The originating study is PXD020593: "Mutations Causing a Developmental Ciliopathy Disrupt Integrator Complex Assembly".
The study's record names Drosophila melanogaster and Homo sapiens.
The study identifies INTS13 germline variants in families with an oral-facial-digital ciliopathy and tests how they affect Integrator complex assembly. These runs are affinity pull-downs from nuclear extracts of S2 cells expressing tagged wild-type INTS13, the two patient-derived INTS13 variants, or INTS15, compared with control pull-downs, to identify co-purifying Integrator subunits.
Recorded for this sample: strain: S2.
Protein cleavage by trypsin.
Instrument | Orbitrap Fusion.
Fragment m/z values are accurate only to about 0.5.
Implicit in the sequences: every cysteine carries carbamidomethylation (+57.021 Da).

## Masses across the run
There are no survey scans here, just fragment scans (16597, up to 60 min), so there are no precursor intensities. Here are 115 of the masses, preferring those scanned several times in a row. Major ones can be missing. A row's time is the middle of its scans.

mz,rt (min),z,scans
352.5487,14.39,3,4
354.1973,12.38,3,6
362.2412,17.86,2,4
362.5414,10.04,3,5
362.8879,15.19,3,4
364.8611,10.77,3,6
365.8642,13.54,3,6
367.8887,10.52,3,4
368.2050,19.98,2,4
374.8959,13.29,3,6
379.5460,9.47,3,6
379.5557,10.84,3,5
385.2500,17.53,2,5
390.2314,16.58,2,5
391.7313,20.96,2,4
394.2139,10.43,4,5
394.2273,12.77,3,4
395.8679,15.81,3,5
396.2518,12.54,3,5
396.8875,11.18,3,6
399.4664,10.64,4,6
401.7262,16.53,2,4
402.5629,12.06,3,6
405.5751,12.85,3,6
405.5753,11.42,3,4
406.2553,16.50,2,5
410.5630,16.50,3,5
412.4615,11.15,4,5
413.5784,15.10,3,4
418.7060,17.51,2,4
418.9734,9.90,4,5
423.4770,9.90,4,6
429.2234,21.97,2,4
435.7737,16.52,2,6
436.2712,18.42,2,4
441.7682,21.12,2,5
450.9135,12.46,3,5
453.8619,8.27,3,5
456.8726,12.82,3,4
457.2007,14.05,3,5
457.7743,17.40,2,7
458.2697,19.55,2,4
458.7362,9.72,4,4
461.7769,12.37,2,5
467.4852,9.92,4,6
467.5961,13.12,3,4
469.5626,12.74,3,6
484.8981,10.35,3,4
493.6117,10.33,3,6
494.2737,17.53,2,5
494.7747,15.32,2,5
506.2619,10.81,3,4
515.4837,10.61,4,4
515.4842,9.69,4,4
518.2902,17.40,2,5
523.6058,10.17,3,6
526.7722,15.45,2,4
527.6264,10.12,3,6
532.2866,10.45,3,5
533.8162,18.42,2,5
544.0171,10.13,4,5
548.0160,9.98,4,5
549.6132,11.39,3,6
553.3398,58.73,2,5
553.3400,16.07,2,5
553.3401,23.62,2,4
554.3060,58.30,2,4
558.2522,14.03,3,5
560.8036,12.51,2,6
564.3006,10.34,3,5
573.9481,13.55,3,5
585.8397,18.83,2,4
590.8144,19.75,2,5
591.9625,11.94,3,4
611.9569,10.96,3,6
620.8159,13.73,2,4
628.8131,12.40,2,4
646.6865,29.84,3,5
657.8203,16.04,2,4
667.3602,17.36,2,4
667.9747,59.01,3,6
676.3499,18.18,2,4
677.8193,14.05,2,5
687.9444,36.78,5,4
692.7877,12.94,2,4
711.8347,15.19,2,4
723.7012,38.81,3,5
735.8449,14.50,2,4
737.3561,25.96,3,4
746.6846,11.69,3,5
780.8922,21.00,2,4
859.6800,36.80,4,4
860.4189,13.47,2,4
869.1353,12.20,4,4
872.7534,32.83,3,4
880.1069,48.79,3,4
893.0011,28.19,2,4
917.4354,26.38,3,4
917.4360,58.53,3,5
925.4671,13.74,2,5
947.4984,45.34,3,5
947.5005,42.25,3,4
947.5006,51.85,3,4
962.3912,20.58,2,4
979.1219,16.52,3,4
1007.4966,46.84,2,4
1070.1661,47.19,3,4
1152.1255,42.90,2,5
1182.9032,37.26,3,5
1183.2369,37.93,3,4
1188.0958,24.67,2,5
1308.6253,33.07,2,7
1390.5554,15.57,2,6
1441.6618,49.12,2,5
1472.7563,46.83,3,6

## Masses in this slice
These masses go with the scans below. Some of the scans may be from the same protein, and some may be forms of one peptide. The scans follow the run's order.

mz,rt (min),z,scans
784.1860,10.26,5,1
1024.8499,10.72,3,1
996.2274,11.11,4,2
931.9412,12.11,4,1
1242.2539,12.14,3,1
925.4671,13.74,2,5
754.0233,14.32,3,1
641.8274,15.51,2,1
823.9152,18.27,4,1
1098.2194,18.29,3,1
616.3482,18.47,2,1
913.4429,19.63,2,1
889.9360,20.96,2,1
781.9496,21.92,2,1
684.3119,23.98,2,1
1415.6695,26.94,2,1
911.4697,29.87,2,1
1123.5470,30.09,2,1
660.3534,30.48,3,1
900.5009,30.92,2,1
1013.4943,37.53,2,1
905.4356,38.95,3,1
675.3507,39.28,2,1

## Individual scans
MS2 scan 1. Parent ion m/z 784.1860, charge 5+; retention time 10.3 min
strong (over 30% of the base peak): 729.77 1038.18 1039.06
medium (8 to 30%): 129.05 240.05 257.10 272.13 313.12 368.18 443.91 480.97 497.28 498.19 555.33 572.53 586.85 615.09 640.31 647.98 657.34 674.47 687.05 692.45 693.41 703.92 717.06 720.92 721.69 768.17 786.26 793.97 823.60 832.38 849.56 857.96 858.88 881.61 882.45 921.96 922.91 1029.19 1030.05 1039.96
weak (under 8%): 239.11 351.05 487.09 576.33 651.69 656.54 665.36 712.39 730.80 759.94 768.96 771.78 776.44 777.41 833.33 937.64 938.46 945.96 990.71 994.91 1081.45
Peptide call: DASRN[Deamidated]GDKQQAGTQQQQPSQVQQQQAAQQQQPKPR
How sure: highly likely
Matched peaks:
y2	272.13
y5^2+	313.12
b9^2+	487.09
y4	497.28
y4 13C	498.19
y10^2+	576.33
b11^2+	586.85
b17^3+ or b12^2+	615.09
y11^2+	640.31
y18^3+	692.45
b7	717.06
b14^2+	729.77
b15^2+	793.97
y14^2+	832.38
b16^2+	857.96
y7	881.61
b17^2+	921.96
y16^2+	945.96
y18-H2O^2+	1029.19
y18^2+	1038.18

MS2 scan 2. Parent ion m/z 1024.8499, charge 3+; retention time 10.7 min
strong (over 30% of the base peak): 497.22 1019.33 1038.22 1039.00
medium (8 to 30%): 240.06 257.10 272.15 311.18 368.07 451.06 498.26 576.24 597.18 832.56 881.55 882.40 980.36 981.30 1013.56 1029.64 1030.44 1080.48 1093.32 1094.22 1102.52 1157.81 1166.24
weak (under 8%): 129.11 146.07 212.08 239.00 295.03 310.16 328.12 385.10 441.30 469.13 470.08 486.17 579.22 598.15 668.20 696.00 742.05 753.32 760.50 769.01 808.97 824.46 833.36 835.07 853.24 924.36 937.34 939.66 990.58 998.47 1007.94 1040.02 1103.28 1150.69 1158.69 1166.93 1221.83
Relative to scan 1, the neutral mass is about 844.37 Da lighter. The peaks in common include scan 1's y2, y4, y7, y10^2+, y14^2+ and y18^2+.
Peptide call: QQAGTQQQQPSQVQQQQAAQQQQPKPR
How sure: almost certain
Matched peaks:
b2-H2O	239.00
b2-NH3	240.06
b2	257.10
y2	272.15
b3-H2O	310.16
b3-NH3	311.18
b3	328.12
b4-NH3	368.07
b4	385.10
y7^2+	441.30
b5-NH3	469.13
b5	486.17
y4	497.22
y4 13C	498.26
y10^2+	576.24
b6-NH3	597.18
y6	753.32
y14^2+	832.56
y7	881.55
b9-H2O or y17-H2O^2+	980.36
b9	998.47
y18^2+	1038.22
y9	1080.48
y19-H2O^2+	1093.32
y19^2+	1102.52
y20^2+	1166.24

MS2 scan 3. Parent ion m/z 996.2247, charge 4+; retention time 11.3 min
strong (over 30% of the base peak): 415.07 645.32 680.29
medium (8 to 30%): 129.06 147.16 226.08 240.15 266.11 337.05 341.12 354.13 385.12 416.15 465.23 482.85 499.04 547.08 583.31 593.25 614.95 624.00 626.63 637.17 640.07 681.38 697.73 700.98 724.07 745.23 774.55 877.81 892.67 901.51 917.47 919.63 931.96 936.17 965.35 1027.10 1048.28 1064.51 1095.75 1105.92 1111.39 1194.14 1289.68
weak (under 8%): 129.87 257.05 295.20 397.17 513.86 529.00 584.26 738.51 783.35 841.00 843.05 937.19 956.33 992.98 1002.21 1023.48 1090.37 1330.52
Peptide call: QKNNN[Deamidated]GPSNTNGAVANNNNKPQSAQQPQQQQPPAPGNK as its M+1 isotope
How sure: about even
Other contenders: QKNN[Deamidated]NGPSNTNGAVANNNNKPQSAQQPQQQQPPAPGNK as its M+1 isotope, less likely; QKNNNGPSNTN[Deamidated]GAVANNNNKPQSAQQPQQQQPPAPGNK as its M+1 isotope, less likely
Matched peaks, taking the likeliest candidate:
b2^2+ or y1-H2O	129.06
y1	147.16
b2	257.05
b3-NH3	354.13
y4-H2O	397.17
y4	415.07
y4 13C	416.15
b10^2+	529.00
y6	583.31
y12^2+	645.32
y7	680.29
y7 13C	681.38
y9	936.17
y9 13C	937.19
b20^2+	1027.10
y10	1064.51
y12	1289.68

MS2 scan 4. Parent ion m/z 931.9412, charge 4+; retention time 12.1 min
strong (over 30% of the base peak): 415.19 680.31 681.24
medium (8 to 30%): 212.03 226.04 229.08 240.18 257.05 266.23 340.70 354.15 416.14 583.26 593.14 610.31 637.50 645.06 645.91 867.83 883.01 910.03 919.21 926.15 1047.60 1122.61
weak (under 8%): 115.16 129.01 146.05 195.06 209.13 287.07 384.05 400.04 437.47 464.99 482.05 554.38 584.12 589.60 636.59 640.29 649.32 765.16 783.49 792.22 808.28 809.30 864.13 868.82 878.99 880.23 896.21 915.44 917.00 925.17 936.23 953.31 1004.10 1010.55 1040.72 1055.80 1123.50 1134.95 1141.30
Peptide call: NNNGPSNTN[Deamidated]GAVANNNNKPQSAQQPQQQQPPAPGNK
How sure: less likely
Other contenders: NNN[Deamidated]GPSNTNGAVANNNNKPQSAQQPQQQQPPAPGNK, less likely; NNNGPSNTNGAVANNNNKPQSAQQPQQ[Deamidated]QQPPAPGNK, less likely; NNNGPSNTNGAVANNNNKPQSAQQPQ[Deamidated]QQQPPAPGNK, less likely
Matched peaks, taking the likeliest candidate:
y1-H2O	129.01
b2-NH3	212.03
b2	229.08
y7^2+	340.70
b4	400.04
y4	415.19
y4 13C	416.14
y6	583.26
y7	680.31
y7 13C	681.24
y8	808.28
b10-H2O	953.31
b12	1141.30

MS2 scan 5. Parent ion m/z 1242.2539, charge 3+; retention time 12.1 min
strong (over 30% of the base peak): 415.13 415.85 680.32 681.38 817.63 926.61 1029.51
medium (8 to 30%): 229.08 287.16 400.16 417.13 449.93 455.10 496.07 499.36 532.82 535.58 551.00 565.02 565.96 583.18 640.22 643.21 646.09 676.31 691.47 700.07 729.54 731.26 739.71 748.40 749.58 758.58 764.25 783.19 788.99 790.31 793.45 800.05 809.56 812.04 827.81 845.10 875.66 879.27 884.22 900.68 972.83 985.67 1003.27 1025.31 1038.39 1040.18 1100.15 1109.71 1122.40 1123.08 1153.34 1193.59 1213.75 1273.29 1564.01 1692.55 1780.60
Peptide call: NNNGPSNTNGAVANNNNKPQSAQQPQQQQ[Deamidated]PPAPGNK
How sure: less likely
Other contenders: NNNGPSNTNGAVANNNNKPQSAQQPQ[Deamidated]QQQPPAPGNK, less likely; NNNGPSNTNGAVANNNNKPQSAQQPQQ[Deamidated]QQPPAPGNK, less likely; NNNGPSNTNGAVANNNNKPQSAQQPQQQ[Deamidated]QPPAPGNK, less likely
Matched peaks, taking the likeliest candidate:
b2	229.08
b4	400.16
y4	415.13
y6	583.18
y12^2+	646.09
y7	680.32
y7 13C	681.38
y8 or y15^2+	809.56
y19^2+	1029.51
b12-H2O or y33-H2O^3+	1122.40
y11	1193.59

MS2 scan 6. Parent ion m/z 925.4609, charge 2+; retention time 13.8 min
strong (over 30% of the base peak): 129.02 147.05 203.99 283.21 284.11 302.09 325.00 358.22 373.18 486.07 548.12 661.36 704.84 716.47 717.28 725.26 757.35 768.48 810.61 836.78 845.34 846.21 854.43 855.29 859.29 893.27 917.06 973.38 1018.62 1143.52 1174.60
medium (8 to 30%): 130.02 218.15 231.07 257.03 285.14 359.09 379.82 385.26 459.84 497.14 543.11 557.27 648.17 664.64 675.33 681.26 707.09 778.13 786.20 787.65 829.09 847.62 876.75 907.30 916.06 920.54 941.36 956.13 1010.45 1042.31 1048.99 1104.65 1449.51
Peptide call: ASTSSTTATTSPSLAQPNK
How sure: almost certain
Matched peaks:
y1-H2O	129.02
y1	147.05
y3	358.22
y3 13C	359.09
y4	486.07
y5	557.27
y7	757.35
y8	854.43
y8 13C	855.29
y9	941.36
y11	1143.52

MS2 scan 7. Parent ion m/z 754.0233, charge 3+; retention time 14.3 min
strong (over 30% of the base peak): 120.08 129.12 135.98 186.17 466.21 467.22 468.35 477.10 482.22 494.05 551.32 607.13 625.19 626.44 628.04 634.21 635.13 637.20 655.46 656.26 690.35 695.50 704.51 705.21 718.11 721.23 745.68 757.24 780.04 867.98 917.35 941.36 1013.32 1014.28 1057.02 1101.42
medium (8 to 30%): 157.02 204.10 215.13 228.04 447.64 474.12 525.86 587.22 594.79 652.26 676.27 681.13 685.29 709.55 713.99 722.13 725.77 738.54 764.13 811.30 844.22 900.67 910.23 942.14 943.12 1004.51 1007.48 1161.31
Peptide call: LEEHQSSTCSPSNLNVTATGK
How sure: almost certain
Matched peaks:
y2	204.10
y5	477.10
y11^2+	551.32
y12^2+	594.79
b5	637.20
y7	690.35
y14^2+	725.77
b7	811.30
y9	917.35
y10	1004.51
y11	1101.42

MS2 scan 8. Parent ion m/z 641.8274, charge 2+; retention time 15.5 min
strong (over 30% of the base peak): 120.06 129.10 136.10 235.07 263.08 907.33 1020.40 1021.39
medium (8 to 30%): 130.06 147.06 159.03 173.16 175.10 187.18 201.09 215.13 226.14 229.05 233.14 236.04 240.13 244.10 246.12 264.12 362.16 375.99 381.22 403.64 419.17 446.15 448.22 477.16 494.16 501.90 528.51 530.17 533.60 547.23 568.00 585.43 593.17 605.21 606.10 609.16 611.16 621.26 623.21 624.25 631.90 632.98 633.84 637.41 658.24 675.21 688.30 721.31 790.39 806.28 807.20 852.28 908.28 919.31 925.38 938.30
Peptide call: YVITMQQGSQK
How sure: almost certain
Matched peaks:
y1-H2O	129.10
y1	147.06
a2	235.07
b2	263.08
y3	362.16
y7^2+	403.64
y4	419.17
b4	477.16
y5-NH3	530.17
y5	547.23
precursor-H2O^2+	632.98
y6-NH3	658.24
y6	675.21
y7	806.28
y7 13C	807.20
y8	907.33
y8 13C	908.28
y9	1020.40
y9 13C	1021.39

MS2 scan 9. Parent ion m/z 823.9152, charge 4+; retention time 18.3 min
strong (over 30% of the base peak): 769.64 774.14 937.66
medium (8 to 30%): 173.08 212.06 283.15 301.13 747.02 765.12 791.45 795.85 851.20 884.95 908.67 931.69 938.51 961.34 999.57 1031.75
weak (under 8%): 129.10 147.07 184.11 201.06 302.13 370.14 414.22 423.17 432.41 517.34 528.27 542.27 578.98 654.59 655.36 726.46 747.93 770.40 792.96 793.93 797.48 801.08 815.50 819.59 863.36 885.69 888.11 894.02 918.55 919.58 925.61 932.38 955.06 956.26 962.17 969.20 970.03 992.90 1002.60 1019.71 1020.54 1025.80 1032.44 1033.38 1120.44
Peptide call: LSPNASATSSTTHTTGGQTPSTSSGLHAIQLPGK
How sure: almost certain
Matched peaks:
y1-H2O	129.10
y1	147.07
a2	173.08
b2	201.06
y3-H2O	283.15
y3	301.13
y4	414.22
y6	655.36
y7	726.46
y15^2+	747.02
y8	863.36
y27^3+	884.95
y28^3+	908.67
y19^2+	918.55
y29-H2O^3+	931.69
y29^3+	937.66
y30^3+	961.34
y20^2+	969.20
b11-H2O or y31^3+	999.57
y21^2+	1019.71
y32^3+	1031.75

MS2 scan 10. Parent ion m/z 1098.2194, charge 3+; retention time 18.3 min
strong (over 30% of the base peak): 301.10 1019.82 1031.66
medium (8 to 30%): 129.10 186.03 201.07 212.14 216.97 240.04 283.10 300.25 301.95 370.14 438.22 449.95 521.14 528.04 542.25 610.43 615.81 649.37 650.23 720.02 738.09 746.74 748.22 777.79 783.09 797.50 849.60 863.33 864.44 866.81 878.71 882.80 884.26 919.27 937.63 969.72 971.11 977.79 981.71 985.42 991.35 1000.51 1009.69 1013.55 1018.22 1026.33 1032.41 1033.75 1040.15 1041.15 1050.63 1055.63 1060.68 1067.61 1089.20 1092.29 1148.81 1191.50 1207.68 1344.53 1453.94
Same neutral mass as scan 9, at another charge and at about the same time. Shared peaks include that scan's b2, y3, y8, y21^2+, y29^3+ and y32^3+.
Peptide call: LSPNASATSSTTHTTGGQTPSTSSGLHAIQLPGK
How sure: highly likely
Matched peaks:
y1-H2O	129.10
y2-H2O	186.03
b2	201.07
y3-H2O	283.10
y3	301.10
y5	542.25
y16^2+	797.50
y8	863.33
y29^3+	937.63
b11-NH3	1000.51
y21^2+	1019.82
y32^3+	1031.66
y10	1033.75
y33^3+	1060.68
precursor-H2O^3+	1092.29
y12	1207.68

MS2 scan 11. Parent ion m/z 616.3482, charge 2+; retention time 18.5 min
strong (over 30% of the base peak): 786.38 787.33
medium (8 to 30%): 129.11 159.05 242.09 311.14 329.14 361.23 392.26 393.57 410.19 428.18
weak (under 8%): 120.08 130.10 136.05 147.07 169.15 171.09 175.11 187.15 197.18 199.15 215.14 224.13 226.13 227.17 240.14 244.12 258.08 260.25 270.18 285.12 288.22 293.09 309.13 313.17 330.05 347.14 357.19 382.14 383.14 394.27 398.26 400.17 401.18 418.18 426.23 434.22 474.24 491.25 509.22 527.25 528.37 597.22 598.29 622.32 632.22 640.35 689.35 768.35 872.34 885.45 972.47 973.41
Peptide call: ASTSVPGSAITLK
How sure: almost certain
Matched peaks:
y1-H2O	129.11
y1	147.07
b2	159.05
b3-H2O	242.09
y2	260.25
b4-H2O	329.14
b4	347.14
y3	361.23
y8^2+	393.57
a5	418.18
b5-H2O	428.18
y4	474.24
y7	689.35
y8-H2O	768.35
y8	786.38
y8 13C	787.33
y9	885.45

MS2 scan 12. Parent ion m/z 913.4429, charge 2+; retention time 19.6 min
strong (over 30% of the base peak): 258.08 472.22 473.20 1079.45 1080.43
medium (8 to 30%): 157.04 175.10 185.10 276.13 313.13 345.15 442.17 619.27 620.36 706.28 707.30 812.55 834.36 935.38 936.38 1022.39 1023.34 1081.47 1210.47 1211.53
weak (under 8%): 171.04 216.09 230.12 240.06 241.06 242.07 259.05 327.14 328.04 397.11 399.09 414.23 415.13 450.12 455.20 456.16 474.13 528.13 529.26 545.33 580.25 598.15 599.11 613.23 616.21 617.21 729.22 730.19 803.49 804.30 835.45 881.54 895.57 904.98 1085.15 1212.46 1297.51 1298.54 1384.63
Peptide call: AIQESSMGSTQSFPVTR
How sure: almost certain
Matched peaks:
a2 or y1-H2O	157.04
y1	175.10
b2	185.10
y2-H2O	258.08
y2	276.13
b3	313.13
a4	414.23
b4	442.17
y4-NH3	455.20
y4	472.22
y4 13C	473.20
b6-H2O	598.15
b6	616.21
y5	619.27
y5 13C	620.36
y6	706.28
y6 13C	707.30
b7-H2O	729.22
b7-NH3	730.19
b8	804.30
y15-H2O^2+	812.55
y7	834.36
y7 13C	835.45
y8	935.38
y8 13C	936.38
y9	1022.39
y9 13C	1023.34
y10	1079.45
y10 13C	1080.43
y11	1210.47
y11 13C	1211.53
y12	1297.51
y13	1384.63

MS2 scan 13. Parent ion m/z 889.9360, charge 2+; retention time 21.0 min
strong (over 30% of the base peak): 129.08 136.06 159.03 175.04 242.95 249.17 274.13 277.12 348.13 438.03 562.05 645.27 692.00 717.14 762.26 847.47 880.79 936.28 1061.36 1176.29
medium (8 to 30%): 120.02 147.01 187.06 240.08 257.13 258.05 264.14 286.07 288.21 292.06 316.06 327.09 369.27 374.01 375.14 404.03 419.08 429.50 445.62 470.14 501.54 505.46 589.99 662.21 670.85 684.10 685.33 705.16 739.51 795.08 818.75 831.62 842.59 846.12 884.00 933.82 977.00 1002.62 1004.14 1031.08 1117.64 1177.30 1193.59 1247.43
Peptide call: YLAALADGGGQSIGTNDR
How sure: almost certain
Matched peaks:
y1	175.04
a2	249.17
b2	277.12
b3	348.13
y3	404.03
b4	419.08
y5	562.05
y7	762.26
precursor-H2O^2+	880.79
y11	1061.36
y12	1176.29
y12 13C	1177.30
y13	1247.43

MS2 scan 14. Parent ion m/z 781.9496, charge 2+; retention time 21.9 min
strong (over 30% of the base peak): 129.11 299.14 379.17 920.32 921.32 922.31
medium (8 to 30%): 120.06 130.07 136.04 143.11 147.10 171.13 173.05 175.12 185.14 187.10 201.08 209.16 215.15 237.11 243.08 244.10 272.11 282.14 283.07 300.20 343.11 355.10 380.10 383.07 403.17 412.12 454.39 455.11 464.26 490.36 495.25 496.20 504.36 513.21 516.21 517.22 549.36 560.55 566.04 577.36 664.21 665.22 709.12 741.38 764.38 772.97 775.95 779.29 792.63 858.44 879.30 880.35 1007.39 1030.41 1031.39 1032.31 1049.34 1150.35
Peptide call: HVNLLGAPETVATIK
How sure: highly likely
Matched peaks:
y1-H2O	129.11
y1	147.10
a2	209.16
b2	237.11
y2-NH3	243.08
b4	464.26
a5	549.36
b5	577.36
precursor-H2O^2+	772.97
y8	858.44

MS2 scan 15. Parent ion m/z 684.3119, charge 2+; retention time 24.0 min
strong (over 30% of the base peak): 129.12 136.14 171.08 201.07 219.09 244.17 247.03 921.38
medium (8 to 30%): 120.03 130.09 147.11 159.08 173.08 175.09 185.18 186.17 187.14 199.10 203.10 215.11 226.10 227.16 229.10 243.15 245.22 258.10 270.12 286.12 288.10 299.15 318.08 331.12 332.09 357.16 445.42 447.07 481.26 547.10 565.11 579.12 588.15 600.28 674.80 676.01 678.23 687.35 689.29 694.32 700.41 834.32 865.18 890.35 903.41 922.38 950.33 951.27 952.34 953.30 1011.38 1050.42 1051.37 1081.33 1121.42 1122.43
Peptide call: DMAESFSNEIPK
How sure: almost certain
Matched peaks:
Imm-F	120.03
y1-H2O	129.12
y1	147.11
a2	219.09
y2-H2O	226.10
b2-H2O	229.10
y2	244.17
b2	247.03
b3	318.08
y3	357.16
b4	447.07
y5	600.28
y6	687.35
y7	834.32
b8-NH3	865.18
y8-H2O	903.41
y8	921.38
y8 13C	922.38
b9	1011.38
y9	1050.42
y9 13C	1051.37
y10	1121.42
y10 13C	1122.43

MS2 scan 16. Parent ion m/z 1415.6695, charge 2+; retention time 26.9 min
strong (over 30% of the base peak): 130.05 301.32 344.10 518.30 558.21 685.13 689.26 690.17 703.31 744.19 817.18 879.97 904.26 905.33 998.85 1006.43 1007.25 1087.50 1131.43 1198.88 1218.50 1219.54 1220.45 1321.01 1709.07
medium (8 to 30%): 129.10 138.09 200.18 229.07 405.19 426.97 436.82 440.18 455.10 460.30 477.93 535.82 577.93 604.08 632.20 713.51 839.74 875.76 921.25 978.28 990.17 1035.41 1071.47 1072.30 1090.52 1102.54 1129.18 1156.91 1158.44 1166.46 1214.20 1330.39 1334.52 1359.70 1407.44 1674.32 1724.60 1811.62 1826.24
Peptide call: SGPYGQLFRPDNFVYGQSGAGNNWAK
How sure: highly likely
Matched peaks:
y1-H2O	129.10
y1-NH3	130.05
b4	405.19
y4	518.30
y5	632.20
y6	689.26
y6 13C	690.17
b7	703.31
y8	817.18
y9	904.26
b9	1006.43
b9 13C	1007.25
y11-H2O or b20^2+	1071.47
b22^2+	1156.91
b11	1218.50
y13-NH3 or y24-H2O^2+	1334.52

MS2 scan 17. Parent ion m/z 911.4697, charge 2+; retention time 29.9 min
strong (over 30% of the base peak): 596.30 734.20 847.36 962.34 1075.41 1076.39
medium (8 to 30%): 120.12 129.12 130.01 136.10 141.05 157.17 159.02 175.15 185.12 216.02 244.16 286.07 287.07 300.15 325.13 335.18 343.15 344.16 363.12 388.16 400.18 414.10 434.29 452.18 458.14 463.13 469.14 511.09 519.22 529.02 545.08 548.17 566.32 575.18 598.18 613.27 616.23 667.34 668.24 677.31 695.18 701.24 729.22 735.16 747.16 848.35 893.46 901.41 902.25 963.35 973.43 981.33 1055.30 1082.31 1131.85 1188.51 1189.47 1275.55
Peptide call: LATGGFSLIDLGENASTR
How sure: almost certain
Matched peaks:
Imm-F	120.12
y1	175.15
b2	185.12
b3	286.07
b4-H2O	325.13
b4	343.15
y3	363.12
b5	400.18
y4	434.29
a6	519.22
y5	548.17
b7-H2O	616.23
y6	677.31
b8-H2O	729.22
y7	734.20
y7 13C	735.16
y8	847.36
y8 13C	848.35
y9	962.34
y9 13C	963.35
y10	1075.41
y10 13C	1076.39
y11	1188.51
y11 13C	1189.47
y12	1275.55

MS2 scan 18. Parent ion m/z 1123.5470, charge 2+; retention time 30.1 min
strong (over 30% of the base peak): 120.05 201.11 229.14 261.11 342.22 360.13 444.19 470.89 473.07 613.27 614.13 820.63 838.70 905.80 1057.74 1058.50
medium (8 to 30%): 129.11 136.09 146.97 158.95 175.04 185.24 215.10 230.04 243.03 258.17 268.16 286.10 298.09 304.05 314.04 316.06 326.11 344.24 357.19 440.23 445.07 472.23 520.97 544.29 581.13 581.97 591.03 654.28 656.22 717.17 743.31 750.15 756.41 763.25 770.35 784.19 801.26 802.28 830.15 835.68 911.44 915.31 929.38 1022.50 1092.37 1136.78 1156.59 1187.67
Peptide call: EMVELENTLEQEQEALVNK
How sure: highly likely
Matched peaks:
y1-H2O	129.11
y1	146.97
b2-H2O	243.03
y2	261.11
y3-H2O	342.22
b3 or y3	360.13
y5	544.29
b8-NH3	929.38
y9	1058.50
y10	1187.67

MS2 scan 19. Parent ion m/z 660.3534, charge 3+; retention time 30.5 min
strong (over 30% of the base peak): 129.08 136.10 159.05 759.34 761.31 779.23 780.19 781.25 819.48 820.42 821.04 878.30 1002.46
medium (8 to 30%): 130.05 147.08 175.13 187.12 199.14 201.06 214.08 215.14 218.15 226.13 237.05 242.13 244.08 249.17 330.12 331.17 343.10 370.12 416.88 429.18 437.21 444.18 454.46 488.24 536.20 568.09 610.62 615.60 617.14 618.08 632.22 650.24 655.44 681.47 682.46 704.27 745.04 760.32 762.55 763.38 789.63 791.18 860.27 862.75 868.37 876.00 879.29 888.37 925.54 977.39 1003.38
Peptide call: EVAHVNEVVNEVSELIAK
How sure: almost certain
Matched peaks:
y1-H2O	129.08
y1	147.08
a2 or y2-NH3	201.06
y2	218.15
y3	331.17
b4	437.21
y4	444.18
b5	536.20
b11^2+	610.62
b6-H2O	632.22
b6	650.24
b13^2+	704.27
y7	759.34
y7 13C	760.32
b7-H2O	761.31
b7	779.23
b7 13C	780.19
y16^2+	876.00
b8	878.30
b8 13C	879.29
y8	888.37
y17^2+	925.54
b9	977.39
y9	1002.46
y9 13C	1003.38

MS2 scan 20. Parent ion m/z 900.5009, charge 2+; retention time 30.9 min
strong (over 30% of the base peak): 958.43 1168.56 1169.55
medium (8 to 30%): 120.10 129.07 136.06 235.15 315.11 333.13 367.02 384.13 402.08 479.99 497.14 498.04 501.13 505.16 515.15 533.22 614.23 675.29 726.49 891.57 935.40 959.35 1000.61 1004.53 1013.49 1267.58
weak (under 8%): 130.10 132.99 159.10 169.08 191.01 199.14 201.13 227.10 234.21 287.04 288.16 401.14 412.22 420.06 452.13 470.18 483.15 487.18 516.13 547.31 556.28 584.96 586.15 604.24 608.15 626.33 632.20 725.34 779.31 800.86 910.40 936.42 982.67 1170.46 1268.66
Peptide call: SMGGSIVPLPSVQTLVSK
How sure: highly likely
Matched peaks:
y1-H2O	129.07
a2	191.01
y3-H2O or b4-H2O	315.11
y3	333.13
b5-H2O	402.08
b5	420.06
y9^2+	479.99
a6	505.16
b6-H2O	515.15
b6	533.22
y5	547.31
y11^2+	584.96
a7	604.24
b7-H2O	614.23
b7	632.20
y6	675.29
precursor-H2O^2+	891.57
y9	958.43
y9 13C	959.35
y11	1168.56
y11 13C	1169.55
y12	1267.58
y12 13C	1268.66

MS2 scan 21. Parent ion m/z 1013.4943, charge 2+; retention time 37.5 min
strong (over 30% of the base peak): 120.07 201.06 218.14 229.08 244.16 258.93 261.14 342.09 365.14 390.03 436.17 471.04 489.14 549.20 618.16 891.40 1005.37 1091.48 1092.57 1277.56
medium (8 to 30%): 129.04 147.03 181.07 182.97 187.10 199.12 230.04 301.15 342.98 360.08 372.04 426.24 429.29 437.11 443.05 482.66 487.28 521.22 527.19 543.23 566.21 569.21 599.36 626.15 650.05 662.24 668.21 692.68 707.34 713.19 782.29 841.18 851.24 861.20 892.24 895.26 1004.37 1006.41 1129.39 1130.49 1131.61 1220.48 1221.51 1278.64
Peptide call: EVMEEMGESLTQIIAFAK
How sure: almost certain
Matched peaks:
Imm-F	120.07
y1-H2O	129.04
y1	147.03
a2	201.06
y2	218.14
b2	229.08
b3-H2O	342.09
b3	360.08
y3	365.14
y4	436.17
y4 13C	437.11
b4-H2O	471.04
b4	489.14
y5	549.20
b5	618.16
y6	662.24
y8	891.40
y8 13C	892.24
precursor-NH3^2+	1005.37
y10	1091.48
y10 13C	1092.57
y11	1220.48
y11 13C	1221.51
y12	1277.56
y12 13C	1278.64

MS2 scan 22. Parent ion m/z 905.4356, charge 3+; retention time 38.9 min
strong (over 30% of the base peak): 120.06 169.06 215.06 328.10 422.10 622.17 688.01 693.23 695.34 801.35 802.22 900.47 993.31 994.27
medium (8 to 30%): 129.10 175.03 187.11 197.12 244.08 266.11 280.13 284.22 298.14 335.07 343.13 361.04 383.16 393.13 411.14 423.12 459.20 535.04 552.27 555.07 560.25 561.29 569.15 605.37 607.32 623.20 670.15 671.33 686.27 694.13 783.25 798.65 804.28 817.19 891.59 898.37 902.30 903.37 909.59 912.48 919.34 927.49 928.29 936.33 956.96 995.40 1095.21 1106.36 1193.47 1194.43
Peptide call: no peptide assigned

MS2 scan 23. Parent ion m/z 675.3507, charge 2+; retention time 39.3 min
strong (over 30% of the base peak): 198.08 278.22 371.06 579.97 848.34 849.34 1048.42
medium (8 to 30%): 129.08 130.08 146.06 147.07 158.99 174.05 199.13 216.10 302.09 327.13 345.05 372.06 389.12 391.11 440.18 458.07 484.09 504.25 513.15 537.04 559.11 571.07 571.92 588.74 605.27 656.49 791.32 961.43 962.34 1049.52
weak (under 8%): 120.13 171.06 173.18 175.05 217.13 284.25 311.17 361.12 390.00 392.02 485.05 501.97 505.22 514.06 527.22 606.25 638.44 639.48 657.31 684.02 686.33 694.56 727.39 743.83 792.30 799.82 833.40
Peptide call: [Acetyl]-MQSIGWTLIMK
How sure: almost certain
Matched peaks:
y1-H2O	129.08
a1	146.06
y1	147.07
Imm-W	158.99
b1	174.05
y2	278.22
b2	302.09
a3	361.12
b3-H2O	371.06
b3	389.12
b3 13C	390.00
y3	391.11
y3 13C	392.02
b4-H2O	484.09
y4	504.25
y4 13C	505.22
b5	559.11
y10-H2O^2+	579.97
y10^2+	588.74
y5	605.27
y5 13C	606.25
b6-H2O	727.39
y6	791.32
y6 13C	792.30
y7	848.34
y7 13C	849.34
y8	961.43
y8 13C	962.34
y9	1048.42
y9 13C	1049.52

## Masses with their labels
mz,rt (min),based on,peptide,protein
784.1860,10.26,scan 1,DASRN[Deamidated]GDKQQAGTQQQQPSQVQQQQAAQQQQPKPR,Fmr1
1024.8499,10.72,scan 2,QQAGTQQQQPSQVQQQQAAQQQQPKPR,Fmr1
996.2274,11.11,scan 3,QKNNN[Deamidated]GPSNTNGAVANNNNKPQSAQQPQQQQPPAPGNK as its M+1 isotope (uncertain),"Fmr1, if the peptide is right"
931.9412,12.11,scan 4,NNNGPSNTN[Deamidated]GAVANNNNKPQSAQQPQQQQPPAPGNK (only a guess),"Fmr1, if the peptide is right"
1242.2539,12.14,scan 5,NNNGPSNTNGAVANNNNKPQSAQQPQQQQ[Deamidated]PPAPGNK (only a guess),"Fmr1, if the peptide is right"
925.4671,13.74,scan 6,ASTSSTTATTSPSLAQPNK,mip120
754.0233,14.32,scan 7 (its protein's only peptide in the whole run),LEEHQSSTCSPSNLNVTATGK,Hira (rests on one peptide)
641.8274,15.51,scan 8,YVITMQQGSQK,mip120
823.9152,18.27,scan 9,LSPNASATSSTTHTTGGQTPSTSSGLHAIQLPGK,mip120
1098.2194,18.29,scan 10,LSPNASATSSTTHTTGGQTPSTSSGLHAIQLPGK,mip120
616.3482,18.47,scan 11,ASTSVPGSAITLK,mip120
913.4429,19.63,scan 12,AIQESSMGSTQSFPVTR,Fmr1
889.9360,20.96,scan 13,YLAALADGGGQSIGTNDR,FI19420p1 (Q9VZ00)
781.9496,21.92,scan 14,HVNLLGAPETVATIK,FI19420p1 (Q9VZ00)
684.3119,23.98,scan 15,DMAESFSNEIPK,AP-2alpha
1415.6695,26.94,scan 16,SGPYGQLFRPDNFVYGQSGAGNNWAK,betaTub60D
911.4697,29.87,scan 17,LATGGFSLIDLGENASTR,non-specific serine/threonine protein kinase (Q9VI84)
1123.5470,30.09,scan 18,EMVELENTLEQEQEALVNK,Ccdc6
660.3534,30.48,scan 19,EVAHVNEVVNEVSELIAK,"Uncharacterized protein, isoform D (E1JIH4)"
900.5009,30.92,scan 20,SMGGSIVPLPSVQTLVSK,mip120
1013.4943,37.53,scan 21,EVMEEMGESLTQIIAFAK,mip120
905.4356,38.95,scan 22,unassigned,-
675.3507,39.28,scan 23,[Acetyl]-MQSIGWTLIMK,non-specific serine/threonine protein kinase (Q9VI84)

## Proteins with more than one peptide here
- Scans 1, 2 and 12: 3 peptides of Fragile X messenger ribonucleoprotein 1 homolog (Fmr1, Q9NFU0). These scans cover residues 385-401 and 617-651 of its 684 residues. Scans 3, 4 and 5 may belong here too.
- Scans 6, 8, 9, 10, 11, 20 and 21: 6 peptides of Protein lin-54 homolog (mip120, A1Z9E2). These scans cover residues 216-228, 240-258, 363-396, 474-491, 557-567 and 918-935 of its 950 residues.
- Scans 13 and 14: 2 peptides of FI19420p1 (Dmel\CG1737, Q9VZ00). These scans cover residues 192-209 and 904-918 of its 943 residues.
- Scans 17 and 23: 2 peptides of non-specific serine/threonine protein kinase (Dmel\CG1227, Q9VI84). These scans cover residues 1-11 and 36-53 of its 320 residues.